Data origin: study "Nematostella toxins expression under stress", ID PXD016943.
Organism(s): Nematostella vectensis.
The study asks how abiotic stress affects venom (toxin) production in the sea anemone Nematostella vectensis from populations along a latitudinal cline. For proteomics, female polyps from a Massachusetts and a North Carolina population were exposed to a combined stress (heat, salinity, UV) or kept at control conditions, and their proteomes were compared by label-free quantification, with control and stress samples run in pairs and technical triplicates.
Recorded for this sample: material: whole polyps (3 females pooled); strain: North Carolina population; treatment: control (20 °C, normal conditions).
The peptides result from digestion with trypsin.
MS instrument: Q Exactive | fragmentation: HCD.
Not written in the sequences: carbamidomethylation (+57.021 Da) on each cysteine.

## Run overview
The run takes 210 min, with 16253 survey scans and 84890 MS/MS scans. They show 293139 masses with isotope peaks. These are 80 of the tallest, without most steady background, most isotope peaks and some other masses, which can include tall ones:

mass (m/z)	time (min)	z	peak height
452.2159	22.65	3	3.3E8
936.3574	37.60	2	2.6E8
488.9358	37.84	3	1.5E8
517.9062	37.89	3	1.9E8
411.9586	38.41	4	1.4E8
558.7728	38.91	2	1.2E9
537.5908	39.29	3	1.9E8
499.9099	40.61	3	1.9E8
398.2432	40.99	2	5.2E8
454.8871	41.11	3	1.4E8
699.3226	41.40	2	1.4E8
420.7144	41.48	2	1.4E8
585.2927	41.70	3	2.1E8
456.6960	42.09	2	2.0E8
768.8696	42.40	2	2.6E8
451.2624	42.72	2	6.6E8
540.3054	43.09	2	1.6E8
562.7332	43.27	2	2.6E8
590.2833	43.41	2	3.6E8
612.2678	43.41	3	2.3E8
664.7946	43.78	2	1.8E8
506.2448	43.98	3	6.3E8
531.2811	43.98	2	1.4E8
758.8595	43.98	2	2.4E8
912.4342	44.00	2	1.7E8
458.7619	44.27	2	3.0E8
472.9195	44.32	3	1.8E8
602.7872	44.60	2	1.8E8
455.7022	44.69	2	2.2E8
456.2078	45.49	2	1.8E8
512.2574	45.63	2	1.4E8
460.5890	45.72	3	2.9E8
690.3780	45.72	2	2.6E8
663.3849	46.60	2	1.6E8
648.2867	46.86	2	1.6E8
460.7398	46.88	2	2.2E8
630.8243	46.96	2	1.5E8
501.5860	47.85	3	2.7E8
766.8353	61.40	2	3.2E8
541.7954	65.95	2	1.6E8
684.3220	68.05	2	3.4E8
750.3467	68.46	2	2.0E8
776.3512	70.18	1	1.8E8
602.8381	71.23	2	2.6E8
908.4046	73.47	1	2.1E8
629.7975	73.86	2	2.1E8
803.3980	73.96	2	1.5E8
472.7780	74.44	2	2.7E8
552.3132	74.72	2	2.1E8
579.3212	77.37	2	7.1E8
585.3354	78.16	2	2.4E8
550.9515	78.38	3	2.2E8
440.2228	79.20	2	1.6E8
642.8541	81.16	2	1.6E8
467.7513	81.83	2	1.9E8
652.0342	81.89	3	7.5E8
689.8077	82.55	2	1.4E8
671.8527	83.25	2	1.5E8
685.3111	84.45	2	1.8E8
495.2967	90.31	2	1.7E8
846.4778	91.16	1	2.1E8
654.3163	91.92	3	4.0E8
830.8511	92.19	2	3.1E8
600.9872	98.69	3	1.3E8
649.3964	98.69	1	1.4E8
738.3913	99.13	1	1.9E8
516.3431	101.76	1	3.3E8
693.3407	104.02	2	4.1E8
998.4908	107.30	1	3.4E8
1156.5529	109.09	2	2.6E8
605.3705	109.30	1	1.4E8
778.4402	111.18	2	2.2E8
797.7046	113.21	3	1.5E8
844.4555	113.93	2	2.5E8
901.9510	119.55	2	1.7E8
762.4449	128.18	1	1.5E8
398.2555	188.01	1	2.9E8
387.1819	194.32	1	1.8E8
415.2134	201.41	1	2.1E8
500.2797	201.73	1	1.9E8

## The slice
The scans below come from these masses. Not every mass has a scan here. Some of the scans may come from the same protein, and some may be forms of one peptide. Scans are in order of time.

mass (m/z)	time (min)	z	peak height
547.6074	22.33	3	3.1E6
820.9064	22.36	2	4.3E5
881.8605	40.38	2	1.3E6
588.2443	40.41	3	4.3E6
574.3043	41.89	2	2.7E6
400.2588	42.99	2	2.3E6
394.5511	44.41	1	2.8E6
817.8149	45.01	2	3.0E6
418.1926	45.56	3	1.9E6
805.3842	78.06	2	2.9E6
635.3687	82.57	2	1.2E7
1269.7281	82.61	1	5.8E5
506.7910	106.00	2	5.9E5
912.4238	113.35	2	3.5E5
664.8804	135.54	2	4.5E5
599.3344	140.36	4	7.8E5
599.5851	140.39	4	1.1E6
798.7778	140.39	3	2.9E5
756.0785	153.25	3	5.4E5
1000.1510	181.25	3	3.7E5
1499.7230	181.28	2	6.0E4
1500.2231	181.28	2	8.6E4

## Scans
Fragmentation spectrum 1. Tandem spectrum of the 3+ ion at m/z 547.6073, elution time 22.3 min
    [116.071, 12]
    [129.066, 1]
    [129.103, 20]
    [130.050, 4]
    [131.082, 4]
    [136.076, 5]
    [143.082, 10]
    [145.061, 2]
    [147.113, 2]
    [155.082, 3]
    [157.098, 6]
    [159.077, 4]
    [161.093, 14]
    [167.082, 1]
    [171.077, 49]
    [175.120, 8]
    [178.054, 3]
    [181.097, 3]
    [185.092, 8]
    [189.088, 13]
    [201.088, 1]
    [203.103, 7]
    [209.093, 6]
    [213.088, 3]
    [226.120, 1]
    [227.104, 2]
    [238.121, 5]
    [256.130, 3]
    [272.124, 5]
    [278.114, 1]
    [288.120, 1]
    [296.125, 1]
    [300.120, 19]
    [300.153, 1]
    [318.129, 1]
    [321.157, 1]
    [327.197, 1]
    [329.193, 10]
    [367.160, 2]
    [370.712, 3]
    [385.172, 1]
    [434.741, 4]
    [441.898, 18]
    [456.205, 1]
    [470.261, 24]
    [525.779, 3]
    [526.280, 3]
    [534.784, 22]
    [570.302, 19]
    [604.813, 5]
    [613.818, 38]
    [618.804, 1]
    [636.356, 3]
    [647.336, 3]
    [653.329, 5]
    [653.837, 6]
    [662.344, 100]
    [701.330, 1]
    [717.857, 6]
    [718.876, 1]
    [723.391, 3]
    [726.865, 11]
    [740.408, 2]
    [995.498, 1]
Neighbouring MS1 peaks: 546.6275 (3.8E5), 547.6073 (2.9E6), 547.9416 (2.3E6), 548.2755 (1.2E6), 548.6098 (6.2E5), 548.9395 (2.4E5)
Fragment annotation:
- 175.120: y1
- 329.193: y3
- 327.197: y6 2+
- 370.712: y7 2+
- 434.741: y8 2+
- 470.261: y9 2+
- 534.784: y10 2+
- 570.302: y11 2+
- 613.818: y12 2+
- 662.344: y13 2+
- 441.898: y13 3+
- 726.865: y14 2+
- 189.088: b2
- 318.129: b3
- 636.356: y6-NH3
- 723.391: y7-NH3
- 525.779: y10-H2O 2+
- 604.813: y12-H2O 2+
- 653.837: y13-NH3 2+
- 717.857: y14-H2O 2+
- 171.077: b2-H2O
- 300.120: b3-H2O
- 161.093: a2
- 131.082: internal SA-CO
- 155.082: internal PG
- 157.098: internal PS-CO
- 159.077: internal SA
- 167.082: internal PS-H2O
- 185.092: internal PS
- 201.088: internal AE
- 209.093: internal EP-H2O
- 227.104: internal EP
- 238.121: internal PSA-H2O
- 256.130: internal PSA
- 272.124: internal AEA
- 288.120: internal SAE
- 385.172: internal EPSA
- 526.280: y10-H2O 2+ isotope
Shortlist: {"STEPSAEAQSPARPGR": "confident, 99%"}
Protein: Uncharacterized protein (NEMVEDRAFT_v1g248025, A7SXZ3)

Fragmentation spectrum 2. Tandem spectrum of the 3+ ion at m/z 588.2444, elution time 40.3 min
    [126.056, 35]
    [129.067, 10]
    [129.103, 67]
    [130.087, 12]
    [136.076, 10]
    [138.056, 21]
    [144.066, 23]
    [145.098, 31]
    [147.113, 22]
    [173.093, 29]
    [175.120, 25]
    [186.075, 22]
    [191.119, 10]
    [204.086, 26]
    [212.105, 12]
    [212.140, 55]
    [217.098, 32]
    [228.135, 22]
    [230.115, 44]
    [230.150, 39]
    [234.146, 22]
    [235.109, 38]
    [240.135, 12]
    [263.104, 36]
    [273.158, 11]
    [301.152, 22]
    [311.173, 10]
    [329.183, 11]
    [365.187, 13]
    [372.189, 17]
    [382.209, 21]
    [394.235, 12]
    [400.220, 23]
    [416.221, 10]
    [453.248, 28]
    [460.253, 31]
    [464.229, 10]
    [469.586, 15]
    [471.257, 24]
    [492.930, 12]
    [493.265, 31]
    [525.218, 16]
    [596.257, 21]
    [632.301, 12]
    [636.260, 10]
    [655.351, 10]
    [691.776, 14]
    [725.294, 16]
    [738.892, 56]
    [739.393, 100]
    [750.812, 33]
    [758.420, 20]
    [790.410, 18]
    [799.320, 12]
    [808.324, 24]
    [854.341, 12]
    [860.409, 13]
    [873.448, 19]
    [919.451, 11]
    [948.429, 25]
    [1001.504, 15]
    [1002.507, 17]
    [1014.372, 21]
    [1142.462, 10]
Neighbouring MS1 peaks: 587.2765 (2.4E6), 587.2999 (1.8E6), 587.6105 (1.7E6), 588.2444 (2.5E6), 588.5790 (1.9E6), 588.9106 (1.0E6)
Fragment annotation:
- 147.113: y1
- 234.146: y2
- 365.187: y3
- 525.218: y4
- 596.257: y5
- 725.294: y6
- 854.341: y7
- 1014.372: y8
- 1142.462: y9
- 636.260: y10 2+
- 750.812: y12 2+
- 808.324: y13 2+
- 263.104: b2
- 129.103: y1-H2O
- 130.087: y1-NH3
- 691.776: y11-NH3 2+
- 799.320: y13-H2O 2+
- 235.109: a2
Shortlist: {"FDTQEKCEEACMSK": "confident, 99%"}
Protein: BPTI/Kunitz inhibitor domain-containing protein (NEMVEDRAFT_v1g102600, A7S322)

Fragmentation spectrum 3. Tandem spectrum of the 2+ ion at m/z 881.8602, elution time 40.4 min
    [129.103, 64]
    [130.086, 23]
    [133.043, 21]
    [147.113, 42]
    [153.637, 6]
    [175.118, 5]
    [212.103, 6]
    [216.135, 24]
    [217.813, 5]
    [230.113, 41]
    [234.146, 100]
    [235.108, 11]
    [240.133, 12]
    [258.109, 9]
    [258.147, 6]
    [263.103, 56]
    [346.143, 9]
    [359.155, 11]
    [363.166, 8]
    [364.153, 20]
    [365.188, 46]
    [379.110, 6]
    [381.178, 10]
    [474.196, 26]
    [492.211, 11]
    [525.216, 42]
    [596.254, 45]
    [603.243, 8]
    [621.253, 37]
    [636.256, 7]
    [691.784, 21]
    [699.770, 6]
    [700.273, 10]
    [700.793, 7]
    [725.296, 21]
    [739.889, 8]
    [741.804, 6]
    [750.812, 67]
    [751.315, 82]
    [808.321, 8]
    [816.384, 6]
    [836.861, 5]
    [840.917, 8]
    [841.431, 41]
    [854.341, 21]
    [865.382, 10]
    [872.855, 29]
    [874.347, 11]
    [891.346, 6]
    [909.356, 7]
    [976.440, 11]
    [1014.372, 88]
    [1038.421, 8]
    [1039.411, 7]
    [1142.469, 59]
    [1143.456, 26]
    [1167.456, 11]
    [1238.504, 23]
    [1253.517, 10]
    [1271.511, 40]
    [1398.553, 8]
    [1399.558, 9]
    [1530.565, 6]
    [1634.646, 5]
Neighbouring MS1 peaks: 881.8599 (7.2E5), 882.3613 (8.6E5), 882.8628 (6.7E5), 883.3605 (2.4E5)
The same neutral mass as scan 2, at another charge and at about the same time. The peaks in common include that scan's y5, y6, y7, y8, y9, y10 2+, y12 2+ and y13 2+.
Fragment annotation:
- 147.113: y1
- 234.146: y2
- 365.188: y3
- 525.216: y4
- 596.254: y5
- 725.296: y6
- 854.341: y7
- 1014.372: y8
- 1142.469: y9
- 1271.511: y10
- 636.256: y10 2+
- 1399.558: y11
- 750.812: y12 2+
- 808.321: y13 2+
- 263.103: b2
- 364.153: b3
- 492.211: b4
- 621.253: b5
- 1038.421: b8
- 1167.456: b9
- 1238.504: b10
- 699.770: b11 2+
- 129.103: y1-H2O
- 130.086: y1-NH3
- 216.135: y2-H2O
- 741.804: y12-H2O 2+
- 346.143: b3-H2O
- 474.196: b4-H2O
- 603.243: b5-H2O
- 235.108: a2
- 872.855: p-H2O 2+
- 212.103: internal TQ-H2O
- 230.113: internal TQ
- 240.133: internal EK-H2O
- 258.109: internal QE
- 258.147: internal EK
- 359.155: internal TQE
- 379.110: internal CMS
- 133.043: C(cam) immonium
- 700.273: b11 2+ isotope
- 751.315: y12 2+ isotope
Shortlist: {"FDTQEKCEEACMSK": "confident, 99%"}
Protein: BPTI/Kunitz inhibitor domain-containing protein (NEMVEDRAFT_v1g102600, A7S322)

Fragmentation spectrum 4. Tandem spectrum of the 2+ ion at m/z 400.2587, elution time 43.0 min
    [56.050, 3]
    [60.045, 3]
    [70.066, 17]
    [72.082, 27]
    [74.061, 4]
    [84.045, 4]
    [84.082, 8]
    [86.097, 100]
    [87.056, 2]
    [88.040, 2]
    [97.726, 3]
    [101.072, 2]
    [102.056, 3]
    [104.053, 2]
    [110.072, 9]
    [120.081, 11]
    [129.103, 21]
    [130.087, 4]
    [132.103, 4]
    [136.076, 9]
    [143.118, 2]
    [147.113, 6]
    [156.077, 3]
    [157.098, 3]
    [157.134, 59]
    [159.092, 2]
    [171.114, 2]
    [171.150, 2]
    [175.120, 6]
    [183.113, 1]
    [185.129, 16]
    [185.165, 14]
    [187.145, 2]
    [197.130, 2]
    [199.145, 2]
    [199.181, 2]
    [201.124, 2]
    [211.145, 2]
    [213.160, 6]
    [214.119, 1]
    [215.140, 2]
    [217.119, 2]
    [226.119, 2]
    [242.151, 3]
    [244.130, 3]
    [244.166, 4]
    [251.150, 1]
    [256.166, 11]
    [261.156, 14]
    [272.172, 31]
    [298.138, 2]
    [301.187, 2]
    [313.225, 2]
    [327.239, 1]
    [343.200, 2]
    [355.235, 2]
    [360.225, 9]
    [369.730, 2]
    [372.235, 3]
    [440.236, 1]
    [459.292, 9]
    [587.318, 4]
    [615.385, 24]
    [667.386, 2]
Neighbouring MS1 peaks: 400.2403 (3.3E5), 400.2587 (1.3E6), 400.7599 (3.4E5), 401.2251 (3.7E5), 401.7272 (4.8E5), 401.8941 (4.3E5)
Fragment annotation:
- 147.113: y1
- 261.156: y2
- 360.225: y3
- 459.292: y4
- 615.385: y6
- 185.129: b2
- 242.151: b3
- 129.103: y1-H2O
- 130.087: y1-NH3
- 244.130: y2-NH3
- 343.200: y3-NH3
- 157.134: a2
- 143.118: internal LG-CO
- 157.098: internal GV
- 171.114: internal LG
- 171.150: internal VV-CO
- 199.145: internal VV
- 214.119: internal VN
- 256.166: internal GVV
- 355.235: internal GVVV
- 72.082: V immonium
- 84.082: K-NH3 immonium
- 86.097: L/I immonium
- 87.056: N immonium
Shortlist: {"ALGVVVNK": "confident, 99%"}
Protein: Large ribosomal subunit protein eL21 (NEMVEDRAFT_v1g237086, A7SBD1)

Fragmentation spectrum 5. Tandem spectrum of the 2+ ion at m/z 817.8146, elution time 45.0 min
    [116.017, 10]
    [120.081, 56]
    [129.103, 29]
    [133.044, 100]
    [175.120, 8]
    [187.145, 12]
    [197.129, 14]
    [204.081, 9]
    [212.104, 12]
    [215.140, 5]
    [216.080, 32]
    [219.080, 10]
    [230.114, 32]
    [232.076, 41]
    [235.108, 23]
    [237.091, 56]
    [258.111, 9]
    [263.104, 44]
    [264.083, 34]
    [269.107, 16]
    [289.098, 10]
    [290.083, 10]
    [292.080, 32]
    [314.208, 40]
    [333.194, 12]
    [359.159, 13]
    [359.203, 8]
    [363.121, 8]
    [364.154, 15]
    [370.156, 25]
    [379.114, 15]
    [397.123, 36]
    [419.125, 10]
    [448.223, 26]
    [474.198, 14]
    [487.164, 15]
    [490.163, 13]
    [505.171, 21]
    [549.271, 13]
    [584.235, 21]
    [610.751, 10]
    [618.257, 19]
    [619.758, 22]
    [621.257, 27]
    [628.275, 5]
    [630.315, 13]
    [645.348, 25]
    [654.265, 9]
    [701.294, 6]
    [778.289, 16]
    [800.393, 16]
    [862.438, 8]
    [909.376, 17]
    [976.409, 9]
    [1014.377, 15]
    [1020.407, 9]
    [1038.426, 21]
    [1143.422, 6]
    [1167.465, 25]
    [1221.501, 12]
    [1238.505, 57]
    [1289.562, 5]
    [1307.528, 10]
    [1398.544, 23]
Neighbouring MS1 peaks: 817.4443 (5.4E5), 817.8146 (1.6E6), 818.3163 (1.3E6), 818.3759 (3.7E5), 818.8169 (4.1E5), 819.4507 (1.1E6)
Relative to scan 3, the neutral mass is about 128.09 Da lighter. The peaks in common include that scan's b2, b3, b5, b8, b9 and b10. Moved by the same mass: scan 3's y3 to 237.091 (y2 here), y4 to 397.123 (y3 here), y9 to 1014.377 (y8 here), y10 to 1143.422 (y9 here).
Fragment annotation:
- 237.091: y2
- 397.123: y3
- 1014.377: y8
- 1143.422: y9
- 263.104: b2
- 364.154: b3
- 621.257: b5
- 909.376: b7
- 1038.426: b8
- 1167.465: b9
- 584.235: b9 2+
- 1238.505: b10
- 619.758: b10 2+
- 1398.544: b11
- 219.080: y2-H2O
- 379.114: y3-H2O
- 474.198: b4-H2O
- 1020.407: b8-H2O
- 1221.501: b10-NH3
- 610.751: b10-H2O 2+
- 235.108: a2
- 204.081: internal AC-CO
- 212.104: internal TQ-H2O
- 230.114: internal TQ
- 232.076: internal AC
- 258.111: internal QE
- 264.083: internal CM-CO
- 290.083: internal CE
- 292.080: internal CM
- 359.159: internal TQE
- 419.125: internal CEE
- 490.163: internal CEEA
- 120.081: F immonium
- 133.044: C(cam) immonium
Shortlist: {"FDTQEKCEEACMS": "confident, 99%"}
Protein: BPTI/Kunitz inhibitor domain-containing protein (NEMVEDRAFT_v1g102600, A7S322)

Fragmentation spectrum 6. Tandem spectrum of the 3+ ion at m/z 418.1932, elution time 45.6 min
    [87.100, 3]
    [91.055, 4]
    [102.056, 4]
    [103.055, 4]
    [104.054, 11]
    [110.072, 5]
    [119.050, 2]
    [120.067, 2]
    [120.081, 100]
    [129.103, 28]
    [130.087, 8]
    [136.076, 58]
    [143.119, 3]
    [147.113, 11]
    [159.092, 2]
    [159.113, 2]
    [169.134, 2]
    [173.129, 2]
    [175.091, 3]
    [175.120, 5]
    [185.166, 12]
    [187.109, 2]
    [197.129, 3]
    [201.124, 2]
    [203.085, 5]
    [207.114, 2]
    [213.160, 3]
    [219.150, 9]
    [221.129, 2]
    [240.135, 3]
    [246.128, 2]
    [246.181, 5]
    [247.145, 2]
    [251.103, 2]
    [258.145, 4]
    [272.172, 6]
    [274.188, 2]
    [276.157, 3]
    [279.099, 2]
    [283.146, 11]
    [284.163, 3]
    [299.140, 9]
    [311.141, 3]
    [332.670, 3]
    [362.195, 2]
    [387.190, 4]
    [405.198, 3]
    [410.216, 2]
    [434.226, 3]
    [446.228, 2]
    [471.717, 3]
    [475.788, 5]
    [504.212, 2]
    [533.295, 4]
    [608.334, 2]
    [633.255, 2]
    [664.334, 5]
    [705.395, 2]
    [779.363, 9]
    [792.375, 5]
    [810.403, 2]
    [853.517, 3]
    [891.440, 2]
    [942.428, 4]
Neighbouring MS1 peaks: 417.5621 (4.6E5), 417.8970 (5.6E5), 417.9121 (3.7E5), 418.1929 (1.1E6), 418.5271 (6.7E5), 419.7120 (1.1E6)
Fragment annotation:
- 147.113: y1
- 276.157: y2
- 405.198: y3
- 533.295: y4
- 664.334: y5
- 332.670: y5 2+
- 779.363: y6
- 942.428: y7
- 471.717: y7 2+
- 311.141: b2
- 129.103: y1-H2O
- 130.087: y1-NH3
- 258.145: y2-H2O
- 387.190: y3-H2O
- 283.146: a2
- 251.103: internal YD-CO
- 279.099: internal YD
- 504.212: internal DMKE
- 102.056: E immonium
- 104.054: M immonium
- 120.081: F immonium
- 136.076: Y immonium
Shortlist: {"FYYDMKEEK": "confident, 99%"}
Protein: BPTI/Kunitz inhibitor domain-containing protein (NEMVEDRAFT_v1g102600, A7S322)

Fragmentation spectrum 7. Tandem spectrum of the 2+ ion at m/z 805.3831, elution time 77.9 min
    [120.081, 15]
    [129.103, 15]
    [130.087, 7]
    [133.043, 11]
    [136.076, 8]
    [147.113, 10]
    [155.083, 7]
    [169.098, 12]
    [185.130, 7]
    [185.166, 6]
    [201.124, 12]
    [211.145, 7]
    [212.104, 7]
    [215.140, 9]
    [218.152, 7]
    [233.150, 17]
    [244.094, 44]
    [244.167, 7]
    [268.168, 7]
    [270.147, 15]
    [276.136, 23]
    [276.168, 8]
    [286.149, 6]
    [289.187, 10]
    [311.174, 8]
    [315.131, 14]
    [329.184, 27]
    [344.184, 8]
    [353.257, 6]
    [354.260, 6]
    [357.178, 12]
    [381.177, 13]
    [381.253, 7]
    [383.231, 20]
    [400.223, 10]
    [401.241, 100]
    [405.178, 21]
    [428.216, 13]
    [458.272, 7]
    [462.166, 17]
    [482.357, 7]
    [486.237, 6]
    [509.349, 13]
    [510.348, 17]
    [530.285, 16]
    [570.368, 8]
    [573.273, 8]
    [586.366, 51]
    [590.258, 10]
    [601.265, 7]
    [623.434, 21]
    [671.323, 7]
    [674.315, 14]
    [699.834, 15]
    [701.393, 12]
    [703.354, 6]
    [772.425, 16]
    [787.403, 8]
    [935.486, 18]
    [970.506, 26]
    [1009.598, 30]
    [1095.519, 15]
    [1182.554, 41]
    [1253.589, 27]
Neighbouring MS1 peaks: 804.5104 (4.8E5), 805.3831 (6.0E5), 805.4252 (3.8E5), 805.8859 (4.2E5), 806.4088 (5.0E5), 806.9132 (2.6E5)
Fragment annotation:
- 147.113: y1
- 218.152: y2
- 289.187: y3
- 586.366: y6
- 701.393: y7
- 772.425: y8
- 935.486: y9
- 1095.519: y10
- 1182.554: y11
- 1253.589: y12
- 244.094: b3
- 357.178: b4
- 428.216: b5
- 129.103: y1-H2O
- 130.087: y1-NH3
- 201.124: y2-NH3
- 329.184: a4
- 400.223: a5
- 133.043: C(cam) immonium
- 136.076: Y immonium
Shortlist: {"AGDIASCYADPSLAAK": "confident, 99%"}
Protein: UDP-glucose 4-epimerase (NEMVEDRAFT_v1g237812, A7RFA6)

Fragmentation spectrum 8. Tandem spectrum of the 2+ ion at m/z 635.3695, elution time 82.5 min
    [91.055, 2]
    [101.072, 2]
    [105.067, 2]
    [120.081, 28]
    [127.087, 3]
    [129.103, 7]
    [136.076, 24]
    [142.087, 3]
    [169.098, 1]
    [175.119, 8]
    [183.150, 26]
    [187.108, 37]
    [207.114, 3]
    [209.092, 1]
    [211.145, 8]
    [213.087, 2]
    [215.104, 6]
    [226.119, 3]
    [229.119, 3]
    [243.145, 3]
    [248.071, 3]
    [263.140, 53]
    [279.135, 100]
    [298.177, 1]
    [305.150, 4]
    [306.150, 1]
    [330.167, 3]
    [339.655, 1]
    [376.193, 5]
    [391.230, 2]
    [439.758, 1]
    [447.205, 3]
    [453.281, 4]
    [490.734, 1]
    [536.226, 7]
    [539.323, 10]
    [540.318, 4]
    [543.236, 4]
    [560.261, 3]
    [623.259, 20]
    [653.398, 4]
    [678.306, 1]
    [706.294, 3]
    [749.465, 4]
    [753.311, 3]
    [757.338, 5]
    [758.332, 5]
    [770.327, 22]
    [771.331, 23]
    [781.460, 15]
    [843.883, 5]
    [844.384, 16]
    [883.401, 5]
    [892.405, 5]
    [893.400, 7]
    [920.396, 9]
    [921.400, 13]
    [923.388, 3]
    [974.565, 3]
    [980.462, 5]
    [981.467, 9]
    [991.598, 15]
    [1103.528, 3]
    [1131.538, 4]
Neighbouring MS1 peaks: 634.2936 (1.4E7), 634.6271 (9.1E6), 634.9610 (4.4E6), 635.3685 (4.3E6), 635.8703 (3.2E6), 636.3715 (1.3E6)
Fragment annotation:
- 279.135: y2
- 243.145: b2
- 540.318: b5
- 653.398: b6
- 781.460: b7
- 391.230: b7 2+
- 439.758: b8 2+
- 991.598: b9
- 226.119: b2-NH3
- 974.565: b9-NH3
- 298.177: internal PVT
- 539.323: internal PVTLQ
- 101.072: Q immonium
- 136.076: Y immonium
Shortlist: {"NKPVTLQPIPY": "confident, 99%"}
Protein: Large ribosomal subunit protein eL21 (NEMVEDRAFT_v1g237086, A7SBD1)

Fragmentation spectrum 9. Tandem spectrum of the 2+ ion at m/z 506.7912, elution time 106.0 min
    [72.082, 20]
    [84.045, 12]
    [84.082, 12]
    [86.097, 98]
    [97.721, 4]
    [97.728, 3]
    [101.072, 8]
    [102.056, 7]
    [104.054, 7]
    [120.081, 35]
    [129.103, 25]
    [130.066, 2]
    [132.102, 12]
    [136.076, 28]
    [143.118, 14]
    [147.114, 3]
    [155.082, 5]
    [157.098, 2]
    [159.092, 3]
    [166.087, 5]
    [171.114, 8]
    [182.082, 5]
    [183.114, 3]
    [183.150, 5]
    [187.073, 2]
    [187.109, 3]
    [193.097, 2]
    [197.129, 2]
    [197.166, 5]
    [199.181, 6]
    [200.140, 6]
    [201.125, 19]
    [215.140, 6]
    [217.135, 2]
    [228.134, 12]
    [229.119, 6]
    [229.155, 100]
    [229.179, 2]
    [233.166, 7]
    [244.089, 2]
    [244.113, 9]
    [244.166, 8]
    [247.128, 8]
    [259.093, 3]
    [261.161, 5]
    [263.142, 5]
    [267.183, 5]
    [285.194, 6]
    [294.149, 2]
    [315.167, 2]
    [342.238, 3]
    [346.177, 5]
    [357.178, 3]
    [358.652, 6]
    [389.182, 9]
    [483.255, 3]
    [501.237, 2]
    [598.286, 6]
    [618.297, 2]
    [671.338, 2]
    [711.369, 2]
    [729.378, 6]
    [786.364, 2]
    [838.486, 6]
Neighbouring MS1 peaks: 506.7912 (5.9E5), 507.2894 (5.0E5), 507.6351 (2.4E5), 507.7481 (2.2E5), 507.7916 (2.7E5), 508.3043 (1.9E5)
Fragment annotation:
- 132.102: y1
- 229.155: y2
- 342.238: y3
- 171.114: b2
- 228.134: b3
- 357.178: b4
- 671.338: b7
- 143.118: a2
- 200.140: a3
- 129.103: internal VG-CO
- 157.098: internal VG
- 187.073: internal GE
- 187.109: internal SV
- 315.167: internal SVQ
- 72.082: V immonium
- 84.045: E-H2O immonium
- 86.097: L/I immonium
- 101.072: Q immonium
- 102.056: E immonium
Shortlist: {"AVGESVQIPL": "confident, 98%"}
Protein: UDP-glucose 4-epimerase (NEMVEDRAFT_v1g237812, A7RFA6)

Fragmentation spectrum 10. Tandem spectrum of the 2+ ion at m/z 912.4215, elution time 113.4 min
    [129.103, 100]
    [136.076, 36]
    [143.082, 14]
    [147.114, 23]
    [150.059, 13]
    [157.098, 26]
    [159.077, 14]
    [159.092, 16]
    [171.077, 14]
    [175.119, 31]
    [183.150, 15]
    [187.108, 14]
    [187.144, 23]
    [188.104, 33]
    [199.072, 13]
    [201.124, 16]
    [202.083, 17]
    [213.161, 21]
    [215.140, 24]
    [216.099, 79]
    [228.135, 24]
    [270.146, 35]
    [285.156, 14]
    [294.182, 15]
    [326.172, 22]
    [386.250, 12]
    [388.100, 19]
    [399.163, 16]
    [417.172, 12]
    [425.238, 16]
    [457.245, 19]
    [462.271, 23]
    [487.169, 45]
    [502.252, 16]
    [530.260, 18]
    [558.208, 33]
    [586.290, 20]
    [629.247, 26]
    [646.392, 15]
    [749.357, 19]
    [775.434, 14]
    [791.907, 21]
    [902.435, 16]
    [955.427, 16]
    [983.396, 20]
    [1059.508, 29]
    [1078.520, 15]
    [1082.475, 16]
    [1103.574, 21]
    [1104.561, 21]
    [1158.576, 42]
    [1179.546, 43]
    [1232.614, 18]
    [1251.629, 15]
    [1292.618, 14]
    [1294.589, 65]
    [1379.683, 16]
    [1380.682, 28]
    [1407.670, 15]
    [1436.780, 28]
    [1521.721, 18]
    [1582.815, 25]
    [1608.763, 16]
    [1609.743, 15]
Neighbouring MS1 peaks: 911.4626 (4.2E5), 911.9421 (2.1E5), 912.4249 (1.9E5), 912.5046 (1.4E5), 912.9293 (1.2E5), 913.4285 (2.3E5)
Fragment annotation:
- 147.114: y1
- 294.182: y2
- 457.245: y3
- 586.290: y4
- 749.357: y5
- 1078.520: y8
- 1179.546: y9
- 1294.589: y10
- 1407.670: y11
- 1521.721: y12
- 1608.763: y13
- 216.099: b2
- 417.172: b4
- 530.260: b5
- 129.103: y1-H2O
- 199.072: b2-NH3
- 399.163: b4-H2O
- 188.104: a2
- 136.076: Y immonium
Shortlist: {"NTSNIDTSELYEYFK": "fairly confident, 90%"}
Protein: Uncharacterized protein (NEMVEDRAFT_v1g248025, A7SXZ3)

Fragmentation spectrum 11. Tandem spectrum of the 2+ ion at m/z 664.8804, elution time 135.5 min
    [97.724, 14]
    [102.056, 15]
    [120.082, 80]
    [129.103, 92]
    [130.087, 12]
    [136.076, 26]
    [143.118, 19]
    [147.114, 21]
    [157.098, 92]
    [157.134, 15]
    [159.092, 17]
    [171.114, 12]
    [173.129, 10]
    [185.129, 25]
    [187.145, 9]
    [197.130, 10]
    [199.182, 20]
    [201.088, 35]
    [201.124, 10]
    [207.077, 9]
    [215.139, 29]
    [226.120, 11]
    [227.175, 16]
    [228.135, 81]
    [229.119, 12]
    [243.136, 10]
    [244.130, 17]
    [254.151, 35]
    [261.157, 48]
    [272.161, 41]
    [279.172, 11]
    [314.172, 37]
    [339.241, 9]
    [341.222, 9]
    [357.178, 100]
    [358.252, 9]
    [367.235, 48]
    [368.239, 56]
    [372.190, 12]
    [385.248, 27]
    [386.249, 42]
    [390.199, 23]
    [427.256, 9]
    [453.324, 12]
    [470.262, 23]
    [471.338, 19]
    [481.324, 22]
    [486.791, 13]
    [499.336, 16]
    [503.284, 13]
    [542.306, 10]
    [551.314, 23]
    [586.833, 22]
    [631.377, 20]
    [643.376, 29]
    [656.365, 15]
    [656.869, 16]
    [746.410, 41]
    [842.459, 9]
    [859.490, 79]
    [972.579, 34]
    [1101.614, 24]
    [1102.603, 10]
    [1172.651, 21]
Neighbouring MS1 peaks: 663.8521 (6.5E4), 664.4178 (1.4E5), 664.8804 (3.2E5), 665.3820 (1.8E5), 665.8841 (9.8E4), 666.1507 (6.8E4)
Fragment annotation:
- 147.114: y1
- 261.157: y2
- 390.199: y3
- 503.284: y4
- 631.377: y5
- 746.410: y6
- 859.490: y7
- 972.579: y8
- 486.791: y8 2+
- 1101.614: y9
- 551.314: y9 2+
- 1172.651: y10
- 586.833: y10 2+
- 157.098: b1
- 228.135: b2
- 357.178: b3
- 470.262: b4
- 130.087: y1-NH3
- 244.130: y2-NH3
- 372.190: y3-H2O
- 842.459: y7-NH3
- 542.306: y9-H2O 2+
- 129.103: a1
- 656.365: p-NH3 2+
- 199.182: internal II-CO
- 201.088: internal AE
- 201.124: internal ID-CO
- 215.139: internal EI-CO
- 227.175: internal II
- 229.119: internal ID
- 243.136: internal EI
- 314.172: internal AEI
- 427.256: internal AEII
- 102.056: E immonium
- 656.869: p-NH3 2+ isotope
Shortlist: {"(carb)-LAEIIDKIENK": "fairly confident, 90%"}
Protein: Uncharacterized protein (NEMVEDRAFT_v1g248025, A7SXZ3)

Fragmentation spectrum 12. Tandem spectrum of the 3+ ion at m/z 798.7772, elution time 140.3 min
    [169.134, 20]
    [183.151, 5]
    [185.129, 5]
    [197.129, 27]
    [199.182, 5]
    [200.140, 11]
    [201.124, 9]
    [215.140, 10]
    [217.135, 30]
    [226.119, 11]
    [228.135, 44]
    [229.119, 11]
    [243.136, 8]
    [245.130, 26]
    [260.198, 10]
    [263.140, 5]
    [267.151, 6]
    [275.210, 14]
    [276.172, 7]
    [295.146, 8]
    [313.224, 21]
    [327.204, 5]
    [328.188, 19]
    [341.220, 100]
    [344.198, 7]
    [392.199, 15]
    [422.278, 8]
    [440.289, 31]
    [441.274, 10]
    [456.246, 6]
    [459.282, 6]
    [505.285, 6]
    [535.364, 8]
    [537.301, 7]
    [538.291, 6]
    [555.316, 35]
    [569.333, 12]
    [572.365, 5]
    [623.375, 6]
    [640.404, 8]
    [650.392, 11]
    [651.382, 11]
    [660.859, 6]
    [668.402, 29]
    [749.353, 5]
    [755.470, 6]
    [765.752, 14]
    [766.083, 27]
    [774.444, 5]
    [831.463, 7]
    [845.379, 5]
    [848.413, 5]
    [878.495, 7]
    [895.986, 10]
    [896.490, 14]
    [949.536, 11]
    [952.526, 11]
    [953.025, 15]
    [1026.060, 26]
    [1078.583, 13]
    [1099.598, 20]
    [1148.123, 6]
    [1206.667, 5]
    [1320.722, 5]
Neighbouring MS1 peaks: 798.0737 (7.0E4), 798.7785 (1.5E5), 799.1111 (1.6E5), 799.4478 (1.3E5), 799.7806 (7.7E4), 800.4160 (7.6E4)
Fragment annotation:
- 275.210: y2
- 422.278: y3
- 535.364: y4
- 650.392: y5
- 878.495: y7
- 949.536: y8
- 1078.583: y9
- 1206.667: y10
- 1320.722: y11
- 660.859: y11 2+
- 831.463: y14 2+
- 895.986: y15 2+
- 952.526: y16 2+
- 1026.060: y17 2+
- 1099.598: y18 2+
- 1148.123: y19 2+
- 765.752: y19 3+
- 197.129: b2
- 344.198: b3
- 848.413: b7
- 169.134: a2
- 341.220: internal LLN
- 392.199: internal PFF
- 456.246: internal DLLN
- 505.285: internal PFFI
- 749.353: internal PFFIED
- 766.083: y19 3+ isotope
- 896.490: y15 2+ isotope
- 953.025: y16 2+ isotope
Shortlist: {"VPFFIEDLLNKEALDDIFKK": "confident, 99%"}
Protein: UDP-glucose 4-epimerase (NEMVEDRAFT_v1g237812, A7RFA6)

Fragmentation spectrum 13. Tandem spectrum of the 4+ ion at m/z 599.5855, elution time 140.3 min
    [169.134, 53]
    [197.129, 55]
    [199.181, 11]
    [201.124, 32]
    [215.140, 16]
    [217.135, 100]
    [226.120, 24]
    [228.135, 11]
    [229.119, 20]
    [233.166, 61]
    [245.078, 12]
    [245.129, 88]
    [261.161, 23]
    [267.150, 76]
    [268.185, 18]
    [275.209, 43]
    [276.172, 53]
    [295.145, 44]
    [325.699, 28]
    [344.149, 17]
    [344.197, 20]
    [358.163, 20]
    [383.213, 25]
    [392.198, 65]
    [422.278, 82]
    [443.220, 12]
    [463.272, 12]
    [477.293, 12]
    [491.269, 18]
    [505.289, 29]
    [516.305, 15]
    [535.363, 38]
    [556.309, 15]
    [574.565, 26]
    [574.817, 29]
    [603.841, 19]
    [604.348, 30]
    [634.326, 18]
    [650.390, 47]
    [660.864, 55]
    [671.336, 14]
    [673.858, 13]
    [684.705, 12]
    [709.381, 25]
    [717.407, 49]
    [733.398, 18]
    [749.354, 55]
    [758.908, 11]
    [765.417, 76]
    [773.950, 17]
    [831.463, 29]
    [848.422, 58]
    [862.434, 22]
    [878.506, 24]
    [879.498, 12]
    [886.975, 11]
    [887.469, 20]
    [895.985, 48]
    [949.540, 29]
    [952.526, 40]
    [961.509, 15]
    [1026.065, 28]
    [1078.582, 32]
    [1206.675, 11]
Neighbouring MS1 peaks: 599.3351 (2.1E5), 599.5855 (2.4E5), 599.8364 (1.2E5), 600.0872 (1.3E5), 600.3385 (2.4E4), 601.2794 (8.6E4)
Fragment annotation:
- 275.209: y2
- 422.278: y3
- 535.363: y4
- 268.185: y4 2+
- 650.390: y5
- 325.699: y5 2+
- 765.417: y6
- 383.213: y6 2+
- 878.506: y7
- 949.540: y8
- 1078.582: y9
- 1206.675: y10
- 603.841: y10 2+
- 660.864: y11 2+
- 717.407: y12 2+
- 773.950: y13 2+
- 516.305: y13 3+
- 831.463: y14 2+
- 895.985: y15 2+
- 952.526: y16 2+
- 1026.065: y17 2+
- 574.565: y19 4+
- 197.129: b2
- 344.197: b3
- 491.269: b4
- 604.348: b5
- 733.398: b6
- 848.422: b7
- 961.509: b8
- 758.908: b13 2+
- 886.975: y15-H2O 2+
- 887.469: y15-NH3 2+
- 169.134: a2
- 463.272: a4
- 201.124: internal DL-CO
- 217.135: internal PF-CO
- 228.135: internal LN
- 229.119: internal DL
- 233.166: internal FI-CO
- 245.078: internal ED
- 245.129: internal PF
- 261.161: internal FI
- 267.150: internal FF-CO
- 276.172: internal FK
- 295.145: internal FF
- 344.149: internal LDD
- 358.163: internal IED
- 392.198: internal PFF
- 634.326: internal PFFIE
- 749.354: internal PFFIED
- 574.817: y19 4+ isotope
Shortlist: {"VPFFIEDLLNKEALDDIFKK isolated at M+1": "confident, 99%"}
Protein: UDP-glucose 4-epimerase (NEMVEDRAFT_v1g237812, A7RFA6)

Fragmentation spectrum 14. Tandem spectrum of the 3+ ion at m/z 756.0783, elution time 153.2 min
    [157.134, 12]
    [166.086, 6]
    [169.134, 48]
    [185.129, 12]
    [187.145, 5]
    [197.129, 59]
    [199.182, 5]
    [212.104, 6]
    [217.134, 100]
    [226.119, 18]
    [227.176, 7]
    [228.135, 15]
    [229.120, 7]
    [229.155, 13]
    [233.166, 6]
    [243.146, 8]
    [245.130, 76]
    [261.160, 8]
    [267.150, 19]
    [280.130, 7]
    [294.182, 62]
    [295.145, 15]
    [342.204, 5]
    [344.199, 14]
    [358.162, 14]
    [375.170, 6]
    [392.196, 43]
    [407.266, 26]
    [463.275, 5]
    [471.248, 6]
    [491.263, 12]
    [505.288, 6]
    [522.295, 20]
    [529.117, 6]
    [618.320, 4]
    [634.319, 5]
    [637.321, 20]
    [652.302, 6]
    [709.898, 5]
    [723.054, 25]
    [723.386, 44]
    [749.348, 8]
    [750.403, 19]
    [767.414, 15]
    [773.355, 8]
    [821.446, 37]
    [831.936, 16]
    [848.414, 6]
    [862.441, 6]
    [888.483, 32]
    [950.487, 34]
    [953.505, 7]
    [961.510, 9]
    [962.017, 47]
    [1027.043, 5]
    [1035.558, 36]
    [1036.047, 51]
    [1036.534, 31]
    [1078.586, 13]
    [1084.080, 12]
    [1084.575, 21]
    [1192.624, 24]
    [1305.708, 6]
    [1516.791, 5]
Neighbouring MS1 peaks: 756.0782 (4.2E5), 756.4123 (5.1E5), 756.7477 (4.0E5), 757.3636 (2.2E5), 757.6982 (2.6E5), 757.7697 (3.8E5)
Relative to scan 12, this peptide measures about 128.10 Da lighter. Recurring here: scan 12's b2, b3 and b7. Moved by the same mass: scan 12's y3 to 294.182 (y2 here), y4 to 407.266 (y3 here), y5 to 522.295 (y4 here), y7 to 750.403 (y6 here), y8 to 821.446 (y7 here).
Fragment annotation:
- 294.182: y2
- 407.266: y3
- 522.295: y4
- 637.321: y5
- 750.403: y6
- 821.446: y7
- 950.487: y8
- 1078.586: y9
- 1192.624: y10
- 1305.708: y11
- 709.898: y12 2+
- 767.414: y13 2+
- 831.936: y14 2+
- 888.483: y15 2+
- 962.017: y16 2+
- 1035.558: y17 2+
- 1084.080: y18 2+
- 723.054: y18 3+
- 197.129: b2
- 344.199: b3
- 491.263: b4
- 848.414: b7
- 961.510: b8
- 723.386: b12 2+
- 1516.791: b13
- 953.505: y16-NH3 2+
- 1027.043: y17-NH3 2+
- 169.134: a2
- 463.275: a4
- 157.134: internal AL-CO
- 185.129: internal AL
- 199.182: internal LL-CO
- 217.134: internal PF-CO
- 227.176: internal LL
- 228.135: internal LN
- 229.120: internal DL
- 233.166: internal FI-CO
- 243.146: internal NK
- 245.130: internal PF
- 261.160: internal FI
- 267.150: internal FF-CO
- 295.145: internal FF
- 342.204: internal DLL
- 358.162: internal IED
- 392.196: internal PFF
- 471.248: internal IEDL
- 749.348: internal PFFIED
- 1084.575: y18 2+ isotope
Shortlist: {"VPFFIEDLLNKEALDDIFK": "confident, 99%"}
Protein: UDP-glucose 4-epimerase (NEMVEDRAFT_v1g237812, A7RFA6)

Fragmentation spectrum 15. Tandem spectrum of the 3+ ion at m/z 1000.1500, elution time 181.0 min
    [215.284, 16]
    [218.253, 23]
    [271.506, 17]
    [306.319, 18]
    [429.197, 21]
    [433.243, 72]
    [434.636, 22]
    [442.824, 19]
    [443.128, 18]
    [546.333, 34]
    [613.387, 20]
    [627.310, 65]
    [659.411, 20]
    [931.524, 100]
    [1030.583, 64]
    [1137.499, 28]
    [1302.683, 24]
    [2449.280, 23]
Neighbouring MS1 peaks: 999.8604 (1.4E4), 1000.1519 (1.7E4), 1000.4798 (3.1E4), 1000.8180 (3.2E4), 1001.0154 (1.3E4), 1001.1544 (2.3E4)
Fragment annotation:
- 433.243: y4
- 546.333: y5
- 659.411: y6
- 931.524: y9
- 1030.583: y10
- 1137.499: b10
- 429.197: internal GLEE
Shortlist: {"EMGPFEEVFAGLEEMNSAVSNALIQSAK": "fairly confident, 90%"}
Protein: Uncharacterized protein (NEMVEDRAFT_v1g248025, A7SXZ3)

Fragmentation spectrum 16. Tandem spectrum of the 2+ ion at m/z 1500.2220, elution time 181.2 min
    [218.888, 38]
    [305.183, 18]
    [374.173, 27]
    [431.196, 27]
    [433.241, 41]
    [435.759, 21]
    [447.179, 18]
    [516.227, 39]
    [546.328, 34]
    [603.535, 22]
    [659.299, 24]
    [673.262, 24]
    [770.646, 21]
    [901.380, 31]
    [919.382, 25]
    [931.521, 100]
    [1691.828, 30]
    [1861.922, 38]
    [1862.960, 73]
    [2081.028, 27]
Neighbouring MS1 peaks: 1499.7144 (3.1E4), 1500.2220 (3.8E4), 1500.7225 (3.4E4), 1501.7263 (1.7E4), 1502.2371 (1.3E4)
Fragment annotation:
- 305.183: y3
- 433.241: y4
- 546.328: y5
- 931.521: y9
- 1691.828: y16
- 1861.922: y18
- 919.382: b8
- 673.262: b6-H2O
- 901.380: b8-H2O
- 374.173: internal PFE
- 431.196: internal GPFE
Shortlist: {"EMGPFEEVFAGLEEMNSAVSNALIQSAK isolated at M+1": "fairly confident, 90%"}
Protein: Uncharacterized protein (NEMVEDRAFT_v1g248025, A7SXZ3)

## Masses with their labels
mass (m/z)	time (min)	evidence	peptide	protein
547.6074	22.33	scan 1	STEPSAEAQSPARPGR	Uncharacterized protein (A7SXZ3)
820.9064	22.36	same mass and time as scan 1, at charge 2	STEPSAEAQSPARPGR	Uncharacterized protein (A7SXZ3)
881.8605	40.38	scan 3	FDTQEKCEEACMSK	BPTI/Kunitz inhibitor domain-containing protein (A7S322)
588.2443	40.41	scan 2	FDTQEKCEEACMSK	BPTI/Kunitz inhibitor domain-containing protein (A7S322)
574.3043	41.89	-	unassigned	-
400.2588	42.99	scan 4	ALGVVVNK	Large ribosomal subunit protein eL21 (A7SBD1)
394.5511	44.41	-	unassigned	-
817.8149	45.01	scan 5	FDTQEKCEEACMS	BPTI/Kunitz inhibitor domain-containing protein (A7S322)
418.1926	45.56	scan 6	FYYDMKEEK	BPTI/Kunitz inhibitor domain-containing protein (A7S322)
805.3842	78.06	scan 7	AGDIASCYADPSLAAK	UDP-glucose 4-epimerase (A7RFA6)
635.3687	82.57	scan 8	NKPVTLQPIPY	Large ribosomal subunit protein eL21 (A7SBD1)
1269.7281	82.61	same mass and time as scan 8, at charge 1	NKPVTLQPIPY	Large ribosomal subunit protein eL21 (A7SBD1)
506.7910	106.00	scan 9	AVGESVQIPL	UDP-glucose 4-epimerase (A7RFA6)
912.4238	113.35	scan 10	NTSNIDTSELYEYFK	Uncharacterized protein (A7SXZ3)
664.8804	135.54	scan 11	(carb)-LAEIIDKIENK	Uncharacterized protein (A7SXZ3)
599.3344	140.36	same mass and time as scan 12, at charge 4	VPFFIEDLLNKEALDDIFKK	UDP-glucose 4-epimerase (A7RFA6)
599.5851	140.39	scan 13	VPFFIEDLLNKEALDDIFKK isolated at M+1	UDP-glucose 4-epimerase (A7RFA6)
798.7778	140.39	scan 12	VPFFIEDLLNKEALDDIFKK	UDP-glucose 4-epimerase (A7RFA6)
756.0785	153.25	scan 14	VPFFIEDLLNKEALDDIFK	UDP-glucose 4-epimerase (A7RFA6)
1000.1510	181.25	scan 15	EMGPFEEVFAGLEEMNSAVSNALIQSAK	Uncharacterized protein (A7SXZ3)
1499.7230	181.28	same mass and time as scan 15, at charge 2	EMGPFEEVFAGLEEMNSAVSNALIQSAK	Uncharacterized protein (A7SXZ3)
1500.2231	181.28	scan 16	EMGPFEEVFAGLEEMNSAVSNALIQSAK isolated at M+1	Uncharacterized protein (A7SXZ3)

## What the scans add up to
- Scans 1, 10, 11, 15 and 16: 4 peptides of Uncharacterized protein (NEMVEDRAFT_v1g248025, A7SXZ3). These scans cover residues 55-69, 71-98, 145-160 and 193-203 of its 319 residues.
- Scans 2, 3, 5 and 6: 3 peptides of BPTI/Kunitz inhibitor domain-containing protein (NEMVEDRAFT_v1g102600, A7S322). These scans cover residues 25-33 and 49-62 of its 62 residues.
- Scans 4 and 8: 2 peptides of Large ribosomal subunit protein eL21 (NEMVEDRAFT_v1g237086, A7SBD1). These scans cover residues 71-78 and 146-156 of its 160 residues.
- Scans 7, 9, 12, 13 and 14: 4 peptides of UDP-glucose 4-epimerase (NEMVEDRAFT_v1g237812, A7RFA6). These scans cover residues 56-75, 89-98 and 297-312 of its 345 residues.